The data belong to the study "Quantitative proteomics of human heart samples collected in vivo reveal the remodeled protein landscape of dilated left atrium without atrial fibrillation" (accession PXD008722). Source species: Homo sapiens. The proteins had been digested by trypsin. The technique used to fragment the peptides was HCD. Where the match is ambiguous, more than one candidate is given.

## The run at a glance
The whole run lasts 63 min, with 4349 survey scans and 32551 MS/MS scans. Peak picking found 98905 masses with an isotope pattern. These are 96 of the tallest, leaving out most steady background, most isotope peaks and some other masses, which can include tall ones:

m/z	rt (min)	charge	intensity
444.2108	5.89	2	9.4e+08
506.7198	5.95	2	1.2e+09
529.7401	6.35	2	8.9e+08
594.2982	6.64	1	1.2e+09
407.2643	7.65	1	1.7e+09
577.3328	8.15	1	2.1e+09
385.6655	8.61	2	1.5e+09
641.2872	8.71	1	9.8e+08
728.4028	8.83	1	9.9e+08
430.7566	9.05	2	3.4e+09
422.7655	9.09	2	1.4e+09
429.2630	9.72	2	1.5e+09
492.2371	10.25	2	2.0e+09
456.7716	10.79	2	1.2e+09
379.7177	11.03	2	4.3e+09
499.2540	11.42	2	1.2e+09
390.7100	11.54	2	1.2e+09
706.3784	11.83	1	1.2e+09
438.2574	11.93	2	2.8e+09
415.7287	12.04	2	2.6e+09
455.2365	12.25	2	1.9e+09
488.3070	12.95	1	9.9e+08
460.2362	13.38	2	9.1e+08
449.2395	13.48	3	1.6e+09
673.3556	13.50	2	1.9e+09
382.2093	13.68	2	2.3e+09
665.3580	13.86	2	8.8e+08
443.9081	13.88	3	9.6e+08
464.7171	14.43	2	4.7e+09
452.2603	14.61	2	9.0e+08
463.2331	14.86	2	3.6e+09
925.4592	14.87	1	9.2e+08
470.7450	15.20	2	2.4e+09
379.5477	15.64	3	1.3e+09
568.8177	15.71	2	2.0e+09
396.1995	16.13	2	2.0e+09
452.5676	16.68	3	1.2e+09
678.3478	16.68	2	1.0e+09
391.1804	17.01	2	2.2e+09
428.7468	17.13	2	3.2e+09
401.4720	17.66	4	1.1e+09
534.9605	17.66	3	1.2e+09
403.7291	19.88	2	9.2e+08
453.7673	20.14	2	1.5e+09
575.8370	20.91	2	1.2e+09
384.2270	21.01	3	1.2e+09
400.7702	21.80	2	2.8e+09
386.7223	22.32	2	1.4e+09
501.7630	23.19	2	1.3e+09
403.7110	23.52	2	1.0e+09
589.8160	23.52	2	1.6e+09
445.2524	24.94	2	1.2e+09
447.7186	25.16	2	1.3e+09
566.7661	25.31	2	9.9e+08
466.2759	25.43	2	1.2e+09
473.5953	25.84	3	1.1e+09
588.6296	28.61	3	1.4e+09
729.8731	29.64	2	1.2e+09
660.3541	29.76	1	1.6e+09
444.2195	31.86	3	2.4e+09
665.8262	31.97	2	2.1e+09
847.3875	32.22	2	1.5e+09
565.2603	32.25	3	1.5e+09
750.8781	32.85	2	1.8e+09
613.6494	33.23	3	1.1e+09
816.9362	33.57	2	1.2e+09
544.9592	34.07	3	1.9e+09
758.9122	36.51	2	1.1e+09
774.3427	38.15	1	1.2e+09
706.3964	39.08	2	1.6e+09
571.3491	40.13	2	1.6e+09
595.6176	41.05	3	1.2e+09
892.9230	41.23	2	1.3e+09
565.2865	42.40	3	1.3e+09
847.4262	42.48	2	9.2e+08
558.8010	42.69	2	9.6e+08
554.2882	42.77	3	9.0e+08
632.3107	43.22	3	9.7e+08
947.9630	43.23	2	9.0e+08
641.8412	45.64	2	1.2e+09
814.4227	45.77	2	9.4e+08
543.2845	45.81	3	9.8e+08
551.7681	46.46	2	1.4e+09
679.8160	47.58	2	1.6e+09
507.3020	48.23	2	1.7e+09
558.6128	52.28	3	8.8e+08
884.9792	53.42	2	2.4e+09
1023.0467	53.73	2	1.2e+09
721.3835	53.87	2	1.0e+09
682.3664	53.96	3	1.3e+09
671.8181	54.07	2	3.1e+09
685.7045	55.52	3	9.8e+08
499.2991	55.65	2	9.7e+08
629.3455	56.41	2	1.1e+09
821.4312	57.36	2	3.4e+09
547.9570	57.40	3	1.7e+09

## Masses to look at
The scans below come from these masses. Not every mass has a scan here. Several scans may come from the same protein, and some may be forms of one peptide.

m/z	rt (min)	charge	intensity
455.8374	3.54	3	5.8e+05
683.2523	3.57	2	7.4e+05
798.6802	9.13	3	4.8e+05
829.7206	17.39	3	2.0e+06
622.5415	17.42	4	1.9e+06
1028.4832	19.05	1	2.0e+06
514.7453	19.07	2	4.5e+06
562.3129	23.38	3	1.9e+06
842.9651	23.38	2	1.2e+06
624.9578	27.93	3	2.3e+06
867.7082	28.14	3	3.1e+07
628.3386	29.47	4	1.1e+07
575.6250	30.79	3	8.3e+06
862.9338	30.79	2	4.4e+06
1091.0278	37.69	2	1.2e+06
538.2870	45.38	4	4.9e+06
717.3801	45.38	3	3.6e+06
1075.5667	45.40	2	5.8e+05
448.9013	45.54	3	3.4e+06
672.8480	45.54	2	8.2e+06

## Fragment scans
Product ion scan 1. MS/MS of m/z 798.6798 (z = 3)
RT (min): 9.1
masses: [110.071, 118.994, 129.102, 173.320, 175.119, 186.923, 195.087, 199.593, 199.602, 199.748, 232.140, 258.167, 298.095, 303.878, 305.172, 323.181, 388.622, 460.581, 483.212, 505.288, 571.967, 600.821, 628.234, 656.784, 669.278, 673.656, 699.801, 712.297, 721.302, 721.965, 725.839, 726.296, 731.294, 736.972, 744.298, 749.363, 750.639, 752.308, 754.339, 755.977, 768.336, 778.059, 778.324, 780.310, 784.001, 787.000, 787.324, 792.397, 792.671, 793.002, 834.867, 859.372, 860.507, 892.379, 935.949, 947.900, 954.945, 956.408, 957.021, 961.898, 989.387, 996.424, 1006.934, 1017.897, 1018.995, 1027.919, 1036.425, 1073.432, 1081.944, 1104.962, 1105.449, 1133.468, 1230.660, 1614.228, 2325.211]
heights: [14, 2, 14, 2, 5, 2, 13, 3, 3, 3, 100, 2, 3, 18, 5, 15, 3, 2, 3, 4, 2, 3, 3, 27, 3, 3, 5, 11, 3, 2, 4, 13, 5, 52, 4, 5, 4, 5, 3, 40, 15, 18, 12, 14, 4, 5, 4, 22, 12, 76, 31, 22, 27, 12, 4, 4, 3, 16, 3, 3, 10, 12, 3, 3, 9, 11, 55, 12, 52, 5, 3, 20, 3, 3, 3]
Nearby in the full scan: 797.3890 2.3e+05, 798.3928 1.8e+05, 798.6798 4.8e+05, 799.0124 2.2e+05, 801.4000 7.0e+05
Peak assignments:
175.12,y1 +R
232.14,y2 +G
859.37,y8
996.42,y9 +H
656.78,y11²⁺ +C(cam)R
721.30,y12²⁺ +E
778.32,y13²⁺ +N
834.87,y14²⁺ +I
892.38,y15²⁺ +D
956.41,y16²⁺ +Q
1036.43,y17²⁺ +C(cam)
1104.96,y18²⁺ +H
736.97,y18³⁺
1133.47,y19²⁺ +G
755.98,y19³⁺
323.18,b3 +KGH
483.21,b4 +C(cam)
726.30,b6 +QD
699.80,b11²⁺
768.34,b12²⁺ +H
1081.94,b18²⁺
744.30,y7-H2O
712.30,y12-H2O²⁺
947.90,y16-NH3²⁺
1027.92,y17-NH3²⁺
305.17,b3-H2O
1073.43,b18-NH3²⁺
792.67,precursor-H2O³⁺
793.00,precursor-NH3³⁺
195.09,internal GH
298.10,internal HC(cam)
628.23,internal PGTC(cam)PD
110.07,immonium H
Potential peptides:
#1 KGHC(cam)QDINEC(cam)RHPGTC(cam)PDGR: almost certain
From: Latent-transforming growth factor beta-binding protein 2 (LTBP2, Q14767)

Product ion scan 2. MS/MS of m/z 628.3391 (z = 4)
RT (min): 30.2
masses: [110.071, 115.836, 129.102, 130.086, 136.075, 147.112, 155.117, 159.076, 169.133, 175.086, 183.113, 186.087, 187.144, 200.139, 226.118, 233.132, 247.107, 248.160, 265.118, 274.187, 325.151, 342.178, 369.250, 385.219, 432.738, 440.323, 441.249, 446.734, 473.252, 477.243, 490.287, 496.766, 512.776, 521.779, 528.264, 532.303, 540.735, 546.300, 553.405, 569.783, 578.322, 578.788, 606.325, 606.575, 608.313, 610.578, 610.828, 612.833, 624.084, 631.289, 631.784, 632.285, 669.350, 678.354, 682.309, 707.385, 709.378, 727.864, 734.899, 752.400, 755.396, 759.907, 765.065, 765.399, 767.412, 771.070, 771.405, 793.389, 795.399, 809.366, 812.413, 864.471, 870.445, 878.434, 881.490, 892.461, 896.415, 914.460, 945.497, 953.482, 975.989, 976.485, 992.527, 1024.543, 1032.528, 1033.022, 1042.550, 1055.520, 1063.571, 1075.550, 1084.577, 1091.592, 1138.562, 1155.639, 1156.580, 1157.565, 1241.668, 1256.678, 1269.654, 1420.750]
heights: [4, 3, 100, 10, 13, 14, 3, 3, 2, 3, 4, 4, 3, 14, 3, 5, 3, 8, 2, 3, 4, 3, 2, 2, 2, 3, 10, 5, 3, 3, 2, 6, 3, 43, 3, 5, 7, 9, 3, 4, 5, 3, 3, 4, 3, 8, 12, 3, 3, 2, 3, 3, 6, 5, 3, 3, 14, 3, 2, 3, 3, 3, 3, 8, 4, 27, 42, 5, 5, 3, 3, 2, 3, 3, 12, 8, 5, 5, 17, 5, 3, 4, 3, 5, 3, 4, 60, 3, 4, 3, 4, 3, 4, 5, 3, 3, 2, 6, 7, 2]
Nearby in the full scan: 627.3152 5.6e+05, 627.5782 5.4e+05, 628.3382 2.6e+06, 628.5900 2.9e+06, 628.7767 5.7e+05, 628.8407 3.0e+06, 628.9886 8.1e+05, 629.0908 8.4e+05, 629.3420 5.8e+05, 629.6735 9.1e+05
Peak assignments: nothing assigned
Potential peptides: no reliable match

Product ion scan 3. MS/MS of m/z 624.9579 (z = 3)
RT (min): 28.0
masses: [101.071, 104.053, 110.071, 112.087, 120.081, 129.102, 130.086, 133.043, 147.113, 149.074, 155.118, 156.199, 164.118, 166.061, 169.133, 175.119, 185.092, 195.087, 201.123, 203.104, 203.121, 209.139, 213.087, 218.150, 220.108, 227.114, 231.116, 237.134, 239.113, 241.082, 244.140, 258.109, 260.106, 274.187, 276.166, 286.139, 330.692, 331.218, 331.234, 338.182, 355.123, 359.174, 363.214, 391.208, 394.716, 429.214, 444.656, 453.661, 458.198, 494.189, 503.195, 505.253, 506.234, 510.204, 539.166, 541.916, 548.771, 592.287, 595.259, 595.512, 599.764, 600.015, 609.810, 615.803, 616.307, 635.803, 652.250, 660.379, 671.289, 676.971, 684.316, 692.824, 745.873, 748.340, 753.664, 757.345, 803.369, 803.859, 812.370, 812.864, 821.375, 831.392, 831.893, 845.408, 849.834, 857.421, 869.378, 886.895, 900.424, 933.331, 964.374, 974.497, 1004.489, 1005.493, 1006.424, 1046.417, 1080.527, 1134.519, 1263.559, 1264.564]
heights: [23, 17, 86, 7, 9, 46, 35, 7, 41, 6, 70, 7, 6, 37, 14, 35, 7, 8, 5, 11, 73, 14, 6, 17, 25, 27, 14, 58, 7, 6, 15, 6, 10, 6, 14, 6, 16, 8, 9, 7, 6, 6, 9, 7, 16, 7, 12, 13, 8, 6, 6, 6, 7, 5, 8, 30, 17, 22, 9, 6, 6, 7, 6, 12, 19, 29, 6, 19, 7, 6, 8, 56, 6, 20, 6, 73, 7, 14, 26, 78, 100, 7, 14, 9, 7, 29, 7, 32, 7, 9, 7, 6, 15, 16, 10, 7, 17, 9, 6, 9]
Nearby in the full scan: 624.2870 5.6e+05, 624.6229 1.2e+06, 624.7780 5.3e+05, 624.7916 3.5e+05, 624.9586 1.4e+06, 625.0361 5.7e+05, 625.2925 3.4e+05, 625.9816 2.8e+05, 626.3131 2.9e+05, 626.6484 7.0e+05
Peak assignments:
175.12,y1 +R
331.22,y2 +R
660.38,y5 +LSE
330.69,y5²⁺
505.25,y8²⁺ +FSD
548.77,y9²⁺ +S
592.29,y10²⁺ +S
635.80,y11²⁺ +S
692.82,y12²⁺ +N
757.35,y13²⁺ +E
821.38,y14²⁺ +Q
886.90,y15²⁺ +M
231.12,b2 +VM
359.17,b3 +Q
845.41,y7-NH3
684.32,y12-NH3²⁺
748.34,y13-H2O²⁺
812.37,y14-H2O²⁺
812.86,y14-NH3²⁺
203.12,a2
101.07,immonium Q
104.05,immonium M
112.09,immonium R-NH3
120.08,immonium F
Potential peptides:
#1 VMQENSSSFSDLSERR via the M+1 peak: almost certain
From: Myopalladin (MYPN, Q86TC9)

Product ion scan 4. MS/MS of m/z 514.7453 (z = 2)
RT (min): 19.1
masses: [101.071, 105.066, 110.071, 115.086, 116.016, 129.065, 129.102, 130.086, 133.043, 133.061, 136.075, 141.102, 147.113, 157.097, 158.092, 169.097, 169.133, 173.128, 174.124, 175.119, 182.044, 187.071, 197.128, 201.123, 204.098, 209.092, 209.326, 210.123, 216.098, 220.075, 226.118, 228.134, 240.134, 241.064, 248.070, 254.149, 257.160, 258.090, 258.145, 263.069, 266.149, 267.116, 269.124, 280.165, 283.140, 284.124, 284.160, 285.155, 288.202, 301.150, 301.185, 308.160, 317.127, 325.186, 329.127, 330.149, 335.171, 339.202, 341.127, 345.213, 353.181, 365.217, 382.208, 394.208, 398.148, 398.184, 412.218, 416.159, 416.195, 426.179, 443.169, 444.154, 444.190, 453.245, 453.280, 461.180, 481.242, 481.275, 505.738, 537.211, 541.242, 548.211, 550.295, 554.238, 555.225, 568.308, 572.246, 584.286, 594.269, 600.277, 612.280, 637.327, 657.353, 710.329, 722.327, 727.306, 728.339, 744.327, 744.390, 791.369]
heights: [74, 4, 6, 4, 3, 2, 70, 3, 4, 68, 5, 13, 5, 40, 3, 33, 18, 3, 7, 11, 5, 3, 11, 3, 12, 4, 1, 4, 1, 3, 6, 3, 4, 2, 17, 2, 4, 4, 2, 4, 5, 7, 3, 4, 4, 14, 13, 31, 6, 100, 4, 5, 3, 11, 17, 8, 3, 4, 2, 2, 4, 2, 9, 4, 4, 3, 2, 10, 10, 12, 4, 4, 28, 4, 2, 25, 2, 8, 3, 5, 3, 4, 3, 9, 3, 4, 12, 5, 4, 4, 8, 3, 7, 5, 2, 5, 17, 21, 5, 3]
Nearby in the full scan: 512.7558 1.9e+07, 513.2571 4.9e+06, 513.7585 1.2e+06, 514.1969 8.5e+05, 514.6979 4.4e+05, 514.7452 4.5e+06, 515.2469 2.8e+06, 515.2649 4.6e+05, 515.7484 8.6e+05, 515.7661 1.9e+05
Peak assignments:
133.06,y1 +N
204.10,y2 +A
301.15,y3 +P
461.18,y4 +C(cam)
548.21,y5 +S
744.33,y7 +PV
157.10,b2 +GV
285.16,b3 +Q
382.21,b4 +P
481.28,b5 +V
568.31,b6 +S
728.34,b7 +C(cam)
187.07,y2-NH3
283.14,y3-H2O
284.12,y3-NH3
443.17,y4-H2O
444.15,y4-NH3
727.31,y7-NH3
550.30,b6-H2O
710.33,b7-H2O
129.10,a2
257.16,a3
453.28,a5
505.74,precursor-H2O²⁺
141.10,internal PA-CO
169.10,internal PA
169.13,internal PV-CO
197.13,internal PV
220.08,internal SC(cam)-CO
226.12,internal QP
228.13,internal VQ
248.07,internal SC(cam)
258.09,internal C(cam)P
266.15,internal PVS-H2O
284.16,internal PVS
325.19,internal VQP
329.13,internal C(cam)PA
412.22,internal QPVS
416.16,internal SC(cam)PA
444.19,internal PVSC(cam)
541.24,internal PVSC(cam)P
612.28,internal PVSC(cam)PA
101.07,immonium Q
133.04,immonium C(cam)
Potential peptides:
#1 GVQPVSC(cam)PAN: almost certain
From: Laminin subunit alpha-2 (LAMA2, P24043)

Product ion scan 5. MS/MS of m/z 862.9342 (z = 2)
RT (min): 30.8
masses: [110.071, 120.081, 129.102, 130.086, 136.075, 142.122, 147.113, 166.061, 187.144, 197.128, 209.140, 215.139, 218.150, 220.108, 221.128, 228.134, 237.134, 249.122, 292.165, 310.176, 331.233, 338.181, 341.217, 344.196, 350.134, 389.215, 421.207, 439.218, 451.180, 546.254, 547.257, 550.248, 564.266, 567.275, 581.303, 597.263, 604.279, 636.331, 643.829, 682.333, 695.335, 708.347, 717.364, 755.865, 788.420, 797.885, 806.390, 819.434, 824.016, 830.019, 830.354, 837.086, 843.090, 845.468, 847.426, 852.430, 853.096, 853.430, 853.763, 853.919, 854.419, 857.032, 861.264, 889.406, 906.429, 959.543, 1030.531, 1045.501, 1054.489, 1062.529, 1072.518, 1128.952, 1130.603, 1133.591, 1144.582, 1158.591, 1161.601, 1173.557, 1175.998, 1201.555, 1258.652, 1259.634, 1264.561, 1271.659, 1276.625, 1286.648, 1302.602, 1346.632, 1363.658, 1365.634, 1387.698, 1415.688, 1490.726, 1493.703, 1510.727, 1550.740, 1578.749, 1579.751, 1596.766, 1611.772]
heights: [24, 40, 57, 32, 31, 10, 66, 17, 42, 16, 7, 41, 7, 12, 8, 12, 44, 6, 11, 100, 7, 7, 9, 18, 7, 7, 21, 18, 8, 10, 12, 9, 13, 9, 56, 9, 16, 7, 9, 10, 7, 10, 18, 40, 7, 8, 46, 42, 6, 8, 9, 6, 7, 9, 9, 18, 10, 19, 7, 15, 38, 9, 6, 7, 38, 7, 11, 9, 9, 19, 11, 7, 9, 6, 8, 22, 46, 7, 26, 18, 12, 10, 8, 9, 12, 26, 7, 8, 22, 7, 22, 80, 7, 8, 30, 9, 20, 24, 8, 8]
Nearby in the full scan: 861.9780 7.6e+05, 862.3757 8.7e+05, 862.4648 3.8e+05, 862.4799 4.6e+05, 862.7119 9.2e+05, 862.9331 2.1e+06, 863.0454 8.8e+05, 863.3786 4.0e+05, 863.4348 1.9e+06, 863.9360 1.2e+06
Peak assignments:
147.11,y1 +K
310.18,y2 +Y
439.22,y3 +E
567.28,y4 +Q
695.34,y5 +Q
906.43,y7 +PN
1062.53,y8 +R
1161.60,y9 +V
581.30,y9²⁺
1276.63,y10 +D
1363.66,y11 +S
682.33,y11²⁺
1510.73,y12 +F
755.87,y12²⁺
1611.77,y13 +T
806.39,y13²⁺
215.14,b2 +IT
564.27,b5 +FSD
819.43,b7 +VR
1030.53,b9 +PN
1158.59,b10 +Q
1286.65,b11 +Q
643.83,b11²⁺
1415.69,b12 +E
708.35,b12²⁺
1578.75,b13 +Y
129.10,y1-H2O
130.09,y1-NH3
292.17,y2-H2O
421.21,y3-H2O
550.25,y4-NH3
889.41,y7-NH3
1045.50,y8-NH3
1144.58,y9-NH3
1346.63,y11-NH3
1493.70,y12-NH3
197.13,b2-H2O
344.20,b3-H2O
546.25,b5-H2O
187.14,a2
1258.65,a11
1387.70,a12
853.92,precursor-H2O²⁺
854.42,precursor-NH3²⁺
221.13,internal TF-CO
249.12,internal TF
350.13,internal FSD
451.18,internal TFSD
597.26,internal PNQQE
120.08,immonium F
136.08,immonium Y
1579.75,b13 isotope
Potential peptides:
#1 ITFSDVRPNQQEYK: almost certain
From: Myopalladin (MYPN, Q86TC9)

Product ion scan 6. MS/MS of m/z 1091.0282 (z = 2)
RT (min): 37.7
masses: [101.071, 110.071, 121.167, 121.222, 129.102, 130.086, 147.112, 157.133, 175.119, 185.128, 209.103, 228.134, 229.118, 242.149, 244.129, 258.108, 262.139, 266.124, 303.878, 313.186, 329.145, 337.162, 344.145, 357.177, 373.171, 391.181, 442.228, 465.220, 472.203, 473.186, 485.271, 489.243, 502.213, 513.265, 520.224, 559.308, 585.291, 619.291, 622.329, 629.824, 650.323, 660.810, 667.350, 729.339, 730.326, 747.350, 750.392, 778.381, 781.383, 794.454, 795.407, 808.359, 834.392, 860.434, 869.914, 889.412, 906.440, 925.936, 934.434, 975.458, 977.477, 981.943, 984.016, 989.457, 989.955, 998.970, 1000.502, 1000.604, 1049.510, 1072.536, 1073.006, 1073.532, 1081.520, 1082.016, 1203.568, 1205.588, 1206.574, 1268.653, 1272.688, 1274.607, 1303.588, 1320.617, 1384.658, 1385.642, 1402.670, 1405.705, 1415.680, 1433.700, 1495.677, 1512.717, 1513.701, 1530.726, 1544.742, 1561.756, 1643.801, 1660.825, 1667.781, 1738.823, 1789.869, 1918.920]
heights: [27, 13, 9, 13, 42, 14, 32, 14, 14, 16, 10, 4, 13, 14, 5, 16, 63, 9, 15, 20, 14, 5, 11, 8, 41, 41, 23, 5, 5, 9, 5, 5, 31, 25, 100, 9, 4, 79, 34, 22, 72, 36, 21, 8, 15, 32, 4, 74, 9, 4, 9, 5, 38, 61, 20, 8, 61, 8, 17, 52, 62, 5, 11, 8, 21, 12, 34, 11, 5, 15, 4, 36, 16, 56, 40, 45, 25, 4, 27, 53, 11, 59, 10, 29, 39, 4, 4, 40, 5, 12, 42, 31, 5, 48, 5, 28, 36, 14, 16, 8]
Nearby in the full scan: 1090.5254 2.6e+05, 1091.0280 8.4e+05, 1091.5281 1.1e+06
Peak assignments: nothing assigned
Potential peptides: none found

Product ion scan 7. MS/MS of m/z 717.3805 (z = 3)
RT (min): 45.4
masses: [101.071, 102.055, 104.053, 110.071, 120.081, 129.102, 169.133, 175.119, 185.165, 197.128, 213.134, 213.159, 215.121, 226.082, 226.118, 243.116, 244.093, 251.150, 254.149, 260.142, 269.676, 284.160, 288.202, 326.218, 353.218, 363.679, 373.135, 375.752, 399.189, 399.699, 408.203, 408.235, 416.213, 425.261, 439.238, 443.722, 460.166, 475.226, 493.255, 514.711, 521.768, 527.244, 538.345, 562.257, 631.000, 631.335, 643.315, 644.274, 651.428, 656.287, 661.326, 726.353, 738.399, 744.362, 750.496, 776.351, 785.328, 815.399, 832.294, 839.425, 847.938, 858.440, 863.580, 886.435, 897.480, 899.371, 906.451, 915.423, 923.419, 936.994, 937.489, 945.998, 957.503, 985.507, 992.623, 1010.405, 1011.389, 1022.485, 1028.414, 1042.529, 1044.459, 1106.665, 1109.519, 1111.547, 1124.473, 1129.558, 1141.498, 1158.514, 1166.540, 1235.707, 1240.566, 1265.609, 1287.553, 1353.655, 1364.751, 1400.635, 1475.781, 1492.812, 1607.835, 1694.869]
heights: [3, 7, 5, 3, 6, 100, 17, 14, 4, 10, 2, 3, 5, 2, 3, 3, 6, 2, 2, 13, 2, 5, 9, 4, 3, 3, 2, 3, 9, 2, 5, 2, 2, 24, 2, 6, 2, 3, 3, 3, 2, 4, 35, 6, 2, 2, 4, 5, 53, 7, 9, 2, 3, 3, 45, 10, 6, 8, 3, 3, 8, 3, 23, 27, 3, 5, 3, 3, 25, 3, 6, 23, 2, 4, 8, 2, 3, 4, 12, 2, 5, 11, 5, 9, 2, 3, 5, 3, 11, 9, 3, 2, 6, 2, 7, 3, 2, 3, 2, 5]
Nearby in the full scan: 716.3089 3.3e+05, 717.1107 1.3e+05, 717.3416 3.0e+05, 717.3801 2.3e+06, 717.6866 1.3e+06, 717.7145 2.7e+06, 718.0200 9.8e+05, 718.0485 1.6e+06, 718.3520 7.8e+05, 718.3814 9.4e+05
Peak assignments:
175.12,y1 +R
288.20,y2 +L
425.26,y3 +H
213.13,y3²⁺
538.35,y4 +L
269.68,y4²⁺
651.43,y5 +I
326.22,y5²⁺
750.50,y6 +V
375.75,y6²⁺
863.58,y7 +L
992.62,y8 +E
1106.67,y9 +N
1235.71,y10 +E
1364.75,y11 +E
1492.81,y12 +Q
1607.84,y13 +D
1694.87,y14 +S
847.94,y14²⁺
897.48,y15²⁺ +V
946.00,y16²⁺ +P
631.00,y16³⁺
260.14,b2 +MK
915.42,b8
1044.46,b9 +E
1158.51,b10 +N
1287.55,b11 +E
644.27,b11²⁺
1400.64,b12 +L
408.24,y3-NH3
1475.78,y12-NH3
738.40,y12-NH3²⁺
839.43,y14-NH3²⁺
936.99,y16-H2O²⁺
937.49,y16-NH3²⁺
243.12,b2-NH3
439.24,b4-NH3
169.13,internal PV-CO
185.17,internal LV-CO
197.13,internal PV
213.16,internal LV
244.09,internal DQ
251.15,internal LH
284.16,internal PVS
373.14,internal DQE
399.19,internal PVSD
460.17,internal SDQE
527.24,internal PVSDQ
656.29,internal PVSDQE
101.07,immonium Q
102.06,immonium E
104.05,immonium M
110.07,immonium H
631.34,y16³⁺ isotope
Potential peptides:
#1 MKPVSDQEENELVILHLR: almost certain
From: TBC1 domain family member 4 (TBC1D4, O60343)
Probably mixed in: RGTGGVDTAAVGSVFDVSNADR [z=3] - y4 475.23, y5 562.26, b7 643.32, y6 661.33, b8 744.36, y7 776.35, b9 815.40, b10 886.44, y8 923.42, b11 985.51, y9 1022.49, b12 1042.53, y10 1109.52, b13 1129.56, y11 1166.54, y12 1265.61

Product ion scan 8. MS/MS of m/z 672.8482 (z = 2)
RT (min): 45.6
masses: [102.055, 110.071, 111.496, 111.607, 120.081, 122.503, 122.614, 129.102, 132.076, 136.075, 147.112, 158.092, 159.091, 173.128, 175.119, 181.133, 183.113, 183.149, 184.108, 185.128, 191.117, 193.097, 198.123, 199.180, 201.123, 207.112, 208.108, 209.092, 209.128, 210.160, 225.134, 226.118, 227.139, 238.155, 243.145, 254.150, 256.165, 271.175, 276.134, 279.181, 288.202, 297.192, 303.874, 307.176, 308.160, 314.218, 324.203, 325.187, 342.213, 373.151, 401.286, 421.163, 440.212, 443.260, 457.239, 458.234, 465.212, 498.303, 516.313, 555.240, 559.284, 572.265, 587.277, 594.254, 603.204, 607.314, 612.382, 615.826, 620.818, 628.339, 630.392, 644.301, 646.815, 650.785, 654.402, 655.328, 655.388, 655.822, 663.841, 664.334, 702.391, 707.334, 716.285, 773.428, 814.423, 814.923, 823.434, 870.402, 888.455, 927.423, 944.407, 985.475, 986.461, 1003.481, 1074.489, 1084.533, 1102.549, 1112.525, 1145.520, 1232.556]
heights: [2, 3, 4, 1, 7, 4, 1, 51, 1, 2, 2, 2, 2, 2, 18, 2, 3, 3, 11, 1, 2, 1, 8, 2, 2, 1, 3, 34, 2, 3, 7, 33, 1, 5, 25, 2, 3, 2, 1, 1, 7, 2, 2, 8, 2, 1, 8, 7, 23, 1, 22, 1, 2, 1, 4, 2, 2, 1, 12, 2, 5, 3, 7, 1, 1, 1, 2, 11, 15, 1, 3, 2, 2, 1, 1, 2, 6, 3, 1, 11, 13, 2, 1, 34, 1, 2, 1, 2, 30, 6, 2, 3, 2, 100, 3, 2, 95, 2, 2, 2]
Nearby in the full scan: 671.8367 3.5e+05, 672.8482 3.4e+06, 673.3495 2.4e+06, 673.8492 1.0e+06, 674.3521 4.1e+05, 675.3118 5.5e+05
Peak assignments:
175.12,y1 +R
288.20,y2 +L
401.29,y3 +L
516.31,y4 +D
702.39,y5 +W
773.43,y6 +A
888.46,y7 +D
1003.48,y8 +D
1102.55,y9 +V
615.83,y10²⁺ +K
243.15,b2 +NK
342.21,b3 +V
457.24,b4 +D
572.27,b5 +D
944.41,b8 +AWD
158.09,y1-NH3
271.18,y2-NH3
498.30,y4-H2O
985.48,y8-H2O
986.46,y8-NH3
1084.53,y9-H2O
607.31,y10-NH3²⁺
225.13,b2-H2O
226.12,b2-NH3
324.20,b3-H2O
325.19,b3-NH3
440.21,b4-NH3
555.24,b5-NH3
314.22,a3
663.84,precursor-H2O²⁺
664.33,precursor-NH3²⁺
373.15,internal DAW
159.09,immonium W
Potential peptides:
#1 NKVDDAWDLLR: almost certain
From: Laminin subunit alpha-2 (LAMA2, P24043)
Probably mixed in: ISAFGYLEC(cam)SAK [z=2] - y1 147.11, b2 201.12, y4 465.21, y5 594.25, y6 707.33, y7 870.40, y8 927.42, y9 1074.49, y10 1145.52, y11 1232.56

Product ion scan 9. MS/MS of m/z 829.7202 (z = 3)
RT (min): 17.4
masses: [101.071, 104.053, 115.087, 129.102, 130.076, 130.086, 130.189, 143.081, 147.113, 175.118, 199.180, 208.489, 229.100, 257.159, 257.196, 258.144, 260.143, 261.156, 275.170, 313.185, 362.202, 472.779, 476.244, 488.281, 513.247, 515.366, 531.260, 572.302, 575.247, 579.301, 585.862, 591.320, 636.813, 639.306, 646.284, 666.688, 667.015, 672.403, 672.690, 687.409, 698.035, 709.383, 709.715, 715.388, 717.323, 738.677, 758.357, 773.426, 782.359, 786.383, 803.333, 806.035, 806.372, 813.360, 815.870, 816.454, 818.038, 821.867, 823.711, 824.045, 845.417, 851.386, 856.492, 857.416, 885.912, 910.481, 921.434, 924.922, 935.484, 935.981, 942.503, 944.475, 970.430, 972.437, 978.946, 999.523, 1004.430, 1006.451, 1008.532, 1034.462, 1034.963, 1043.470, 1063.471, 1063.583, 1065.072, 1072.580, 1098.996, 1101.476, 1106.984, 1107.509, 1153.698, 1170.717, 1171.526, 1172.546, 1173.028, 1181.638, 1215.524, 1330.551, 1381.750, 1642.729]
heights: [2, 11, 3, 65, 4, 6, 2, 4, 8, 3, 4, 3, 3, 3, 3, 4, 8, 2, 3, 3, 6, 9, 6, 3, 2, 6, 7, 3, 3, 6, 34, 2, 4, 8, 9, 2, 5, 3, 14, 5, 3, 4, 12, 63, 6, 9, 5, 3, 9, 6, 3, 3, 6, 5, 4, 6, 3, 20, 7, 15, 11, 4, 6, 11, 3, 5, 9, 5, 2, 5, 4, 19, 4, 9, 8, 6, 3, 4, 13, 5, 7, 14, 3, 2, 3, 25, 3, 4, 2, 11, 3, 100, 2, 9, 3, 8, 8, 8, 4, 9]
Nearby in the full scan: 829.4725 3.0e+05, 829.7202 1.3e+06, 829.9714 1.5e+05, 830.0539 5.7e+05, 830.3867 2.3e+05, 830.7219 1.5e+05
Peak assignments:
147.11,y1 +K
275.17,y2 +Q
362.20,y3 +S
476.24,y4 +N
639.31,y5 +Y
786.38,y6 +F
857.42,y7 +A
972.44,y8 +D
1101.48,y9 +E
1215.52,y10 +N
1330.55,y11 +D
1642.73,y14 +PSK
821.87,y14²⁺
885.91,y15²⁺ +K
921.43,y16²⁺ +A
978.95,y17²⁺ +D
1043.47,y18²⁺ +E
1107.51,y19²⁺ +K
738.68,y19³⁺
1173.03,y20²⁺ +M
782.36,y20³⁺
806.04,y21³⁺ +A
143.08,b2 +AA
531.26,b5 +MKE
646.28,b6 +D
717.32,b7 +A
845.42,b8 +K
579.30,b11²⁺ +PSK
636.81,b12²⁺ +D
758.36,b14²⁺ +NE
815.87,b15²⁺ +D
851.39,b16²⁺ +A
924.92,b17²⁺ +F
1006.45,b18²⁺ +Y
1063.47,b19²⁺ +N
1106.98,b20²⁺ +S
129.10,y1-H2O
130.09,y1-NH3
257.16,y2-H2O
258.14,y2-NH3
813.36,y14-NH3²⁺
970.43,y17-NH3²⁺
1034.46,y18-H2O²⁺
1034.96,y18-NH3²⁺
1099.00,y19-NH3²⁺
513.25,b5-H2O
115.09,a2
823.71,precursor-H2O³⁺
824.05,precursor-NH3³⁺
313.19,internal KPS
101.07,immonium Q
104.05,immonium M
806.37,y21³⁺ isotope
Potential peptides:
#1 AAMKEDAKPSKDNEDAFYNSQK: almost certain
From: TBC1 domain family member 4 (TBC1D4, O60343)

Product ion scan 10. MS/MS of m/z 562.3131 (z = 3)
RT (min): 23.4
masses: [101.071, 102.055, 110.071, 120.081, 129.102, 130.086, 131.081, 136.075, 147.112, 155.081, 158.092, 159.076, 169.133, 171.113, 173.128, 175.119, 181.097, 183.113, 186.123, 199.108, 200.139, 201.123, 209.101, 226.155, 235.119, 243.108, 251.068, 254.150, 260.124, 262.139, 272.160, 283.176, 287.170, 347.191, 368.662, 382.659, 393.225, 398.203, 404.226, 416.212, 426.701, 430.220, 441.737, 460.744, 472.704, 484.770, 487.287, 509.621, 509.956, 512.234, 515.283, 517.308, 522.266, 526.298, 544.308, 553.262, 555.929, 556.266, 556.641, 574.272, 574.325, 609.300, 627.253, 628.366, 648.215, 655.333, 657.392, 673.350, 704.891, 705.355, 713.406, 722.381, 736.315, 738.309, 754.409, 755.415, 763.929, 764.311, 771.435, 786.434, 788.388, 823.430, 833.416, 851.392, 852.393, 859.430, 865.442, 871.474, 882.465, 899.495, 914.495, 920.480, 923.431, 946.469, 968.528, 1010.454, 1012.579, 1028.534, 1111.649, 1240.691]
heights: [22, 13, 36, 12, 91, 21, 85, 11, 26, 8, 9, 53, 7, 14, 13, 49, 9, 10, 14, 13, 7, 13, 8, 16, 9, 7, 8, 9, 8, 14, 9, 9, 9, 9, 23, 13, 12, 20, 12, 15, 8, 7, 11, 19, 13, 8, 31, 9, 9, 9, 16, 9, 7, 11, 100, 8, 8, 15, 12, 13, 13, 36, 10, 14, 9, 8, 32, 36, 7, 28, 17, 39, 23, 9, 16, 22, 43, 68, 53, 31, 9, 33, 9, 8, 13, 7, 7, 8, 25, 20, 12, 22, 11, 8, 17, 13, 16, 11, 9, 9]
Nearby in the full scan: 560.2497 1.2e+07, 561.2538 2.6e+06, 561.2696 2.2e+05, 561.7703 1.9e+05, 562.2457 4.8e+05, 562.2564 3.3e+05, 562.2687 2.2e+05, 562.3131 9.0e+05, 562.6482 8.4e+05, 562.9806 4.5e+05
Peak assignments:
147.11,y1 +K
262.14,y2 +D
487.29,y4 +PK
544.31,y5 +G
657.39,y6 +L
771.44,y7 +N
899.50,y8 +Q
1012.58,y9 +L
1111.65,y10 +V
1240.69,y11 +E
713.41,y13²⁺ +GK
763.93,y14²⁺ +T
509.62,y14³⁺
159.08,b2 +SA
260.12,b3 +T
673.35,b7
786.43,b8 +L
914.50,b9 +Q
1028.53,b10 +N
129.10,y1-H2O
130.09,y1-NH3
526.30,y5-H2O
754.41,y7-NH3
882.47,y8-NH3
441.74,y8-NH3²⁺
704.89,y13-NH3²⁺
755.42,y14-NH3²⁺
556.27,b6-H2O
655.33,b7-H2O
131.08,a2
556.64,precursor-NH3³⁺
155.08,internal GP
171.11,internal LG
186.12,internal GK
226.16,internal PK
243.11,internal QN
283.18,internal GPK
287.17,internal TGK
398.20,internal GPKD
416.21,internal TGKE
101.07,immonium Q
102.06,immonium E
509.96,y14³⁺ isotope
Potential peptides:
#1 SATGKEVLQNLGPKDK: almost certain
From: Isoform LCRMP-4 of Dihydropyrimidinase-related protein 3 (DPYSL3, Q14195-2)

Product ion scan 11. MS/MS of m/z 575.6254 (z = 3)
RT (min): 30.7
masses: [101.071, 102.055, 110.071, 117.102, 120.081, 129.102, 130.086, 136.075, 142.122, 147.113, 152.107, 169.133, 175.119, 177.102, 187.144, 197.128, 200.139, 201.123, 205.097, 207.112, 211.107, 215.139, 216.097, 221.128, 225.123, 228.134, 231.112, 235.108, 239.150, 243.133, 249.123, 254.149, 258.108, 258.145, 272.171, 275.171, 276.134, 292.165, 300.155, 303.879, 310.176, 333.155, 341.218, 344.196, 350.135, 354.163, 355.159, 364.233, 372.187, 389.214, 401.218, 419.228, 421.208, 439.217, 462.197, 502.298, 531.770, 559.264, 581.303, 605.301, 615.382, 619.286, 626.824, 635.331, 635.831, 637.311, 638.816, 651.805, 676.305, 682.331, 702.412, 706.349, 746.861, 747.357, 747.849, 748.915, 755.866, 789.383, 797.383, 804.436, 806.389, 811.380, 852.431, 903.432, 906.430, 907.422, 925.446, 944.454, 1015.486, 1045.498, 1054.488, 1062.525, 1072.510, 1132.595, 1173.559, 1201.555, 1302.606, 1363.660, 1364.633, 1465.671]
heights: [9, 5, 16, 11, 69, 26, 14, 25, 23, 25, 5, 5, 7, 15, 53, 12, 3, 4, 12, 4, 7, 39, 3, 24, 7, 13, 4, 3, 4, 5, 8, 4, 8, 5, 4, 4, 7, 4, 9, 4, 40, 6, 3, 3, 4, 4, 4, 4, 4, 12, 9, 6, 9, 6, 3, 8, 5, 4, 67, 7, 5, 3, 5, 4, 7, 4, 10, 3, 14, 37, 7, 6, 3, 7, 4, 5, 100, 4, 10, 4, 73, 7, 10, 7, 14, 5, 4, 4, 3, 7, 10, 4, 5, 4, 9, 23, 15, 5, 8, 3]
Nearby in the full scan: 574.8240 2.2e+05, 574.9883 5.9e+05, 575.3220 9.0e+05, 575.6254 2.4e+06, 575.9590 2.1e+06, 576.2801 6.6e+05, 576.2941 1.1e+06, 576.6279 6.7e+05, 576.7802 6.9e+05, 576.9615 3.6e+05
Same neutral mass as scan 5, in a different charge state and at about the same time. Recurring here: scan 5's y3, y7, y8, y9²⁺, y11, y11²⁺, y12²⁺ and y13²⁺.
Peak assignments:
147.11,y1 +K
310.18,y2 +Y
439.22,y3 +E
906.43,y7
1062.53,y8 +R
531.77,y8²⁺
581.30,y9²⁺ +V
638.82,y10²⁺ +D
1363.66,y11 +S
682.33,y11²⁺
755.87,y12²⁺ +F
806.39,y13²⁺ +T
215.14,b2 +IT
129.10,y1-H2O
130.09,y1-NH3
292.17,y2-H2O
421.21,y3-H2O
211.11,y3-H2O²⁺
1045.50,y8-NH3
746.86,y12-H2O²⁺
747.36,y12-NH3²⁺
797.38,y13-H2O²⁺
197.13,b2-H2O
344.20,b3-H2O
401.22,b7-H2O²⁺
187.14,a2
207.11,internal FS-CO
221.13,internal TF-CO
231.11,internal TF-H2O
235.11,internal FS
249.12,internal TF
258.11,internal QE
350.14,internal FSD
101.07,immonium Q
102.06,immonium E
120.08,immonium F
136.08,immonium Y
Potential peptides:
#1 ITFSDVRPNQQEYK: almost certain
From: Myopalladin (MYPN, Q86TC9)

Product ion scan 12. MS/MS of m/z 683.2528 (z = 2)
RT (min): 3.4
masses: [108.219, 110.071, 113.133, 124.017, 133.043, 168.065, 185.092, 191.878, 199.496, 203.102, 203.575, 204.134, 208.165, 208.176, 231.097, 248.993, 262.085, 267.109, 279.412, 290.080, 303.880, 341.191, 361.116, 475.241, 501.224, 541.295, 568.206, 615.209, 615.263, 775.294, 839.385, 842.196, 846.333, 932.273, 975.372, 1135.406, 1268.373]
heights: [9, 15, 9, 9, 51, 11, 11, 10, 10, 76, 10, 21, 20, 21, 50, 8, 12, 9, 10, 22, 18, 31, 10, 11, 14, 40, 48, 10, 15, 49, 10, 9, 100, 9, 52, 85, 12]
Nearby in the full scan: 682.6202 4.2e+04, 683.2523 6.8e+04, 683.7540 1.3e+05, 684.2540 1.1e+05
Peak assignments:
204.13,y2 +GK
341.19,y3 +H
501.22,y4 +C(cam)
615.26,y5 +N
775.29,y6 +C(cam)
846.33,y7 +A
975.37,y8 +E
1135.41,y9 +C(cam)
568.21,y9²⁺
231.10,b2 +TE
203.10,a2
262.09,internal EC(cam)-CO
290.08,internal EC(cam)
361.12,internal C(cam)EA
110.07,immonium H
133.04,immonium C(cam)
Potential peptides:
#1 TEC(cam)EAC(cam)NC(cam)HGK: almost certain
From: Laminin subunit alpha-2 (LAMA2, P24043)

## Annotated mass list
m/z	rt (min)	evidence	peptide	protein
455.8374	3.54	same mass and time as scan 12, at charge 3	TEC(cam)EAC(cam)NC(cam)HGK	LAMA2
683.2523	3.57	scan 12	TEC(cam)EAC(cam)NC(cam)HGK	LAMA2
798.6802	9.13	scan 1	KGHC(cam)QDINEC(cam)RHPGTC(cam)PDGR	LTBP2
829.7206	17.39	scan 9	AAMKEDAKPSKDNEDAFYNSQK	TBC1D4
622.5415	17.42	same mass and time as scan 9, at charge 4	AAMKEDAKPSKDNEDAFYNSQK	TBC1D4
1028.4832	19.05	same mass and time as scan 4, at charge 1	GVQPVSC(cam)PAN	LAMA2
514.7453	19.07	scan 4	GVQPVSC(cam)PAN	LAMA2
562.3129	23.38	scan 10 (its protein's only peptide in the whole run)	SATGKEVLQNLGPKDK	DPYSL3 (rests on one peptide)
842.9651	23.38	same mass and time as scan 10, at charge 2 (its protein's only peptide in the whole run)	SATGKEVLQNLGPKDK	DPYSL3 (rests on one peptide)
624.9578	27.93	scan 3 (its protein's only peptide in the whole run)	VMQENSSSFSDLSERR via the M+1 peak	MYPN (rests on one peptide)
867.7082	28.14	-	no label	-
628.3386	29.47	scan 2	no label	-
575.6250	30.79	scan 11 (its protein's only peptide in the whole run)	ITFSDVRPNQQEYK	MYPN (rests on one peptide)
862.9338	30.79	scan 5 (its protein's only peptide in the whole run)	ITFSDVRPNQQEYK	MYPN (rests on one peptide)
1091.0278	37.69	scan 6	no label	-
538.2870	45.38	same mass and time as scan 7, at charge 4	MKPVSDQEENELVILHLR	TBC1D4
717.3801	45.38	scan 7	MKPVSDQEENELVILHLR	TBC1D4
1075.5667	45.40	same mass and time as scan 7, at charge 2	MKPVSDQEENELVILHLR	TBC1D4
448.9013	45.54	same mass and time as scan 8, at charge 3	NKVDDAWDLLR	LAMA2
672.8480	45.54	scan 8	NKVDDAWDLLR	LAMA2

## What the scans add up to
- Scans 3, 5 and 11: 2 peptides of Myopalladin (MYPN, Q86TC9). These scans cover residues 191-206 and 891-904 of its 1320 residues.
- Scans 4, 8 and 12: 3 peptides of Laminin subunit alpha-2 (LAMA2, P24043). These scans cover residues 339-349, 1781-1791 and 3113-3122 of its 3122 residues.
- Scans 7 and 9: 2 peptides of TBC1 domain family member 4 (TBC1D4, O60343). These scans cover residues 180-201 and 502-519 of its 1298 residues.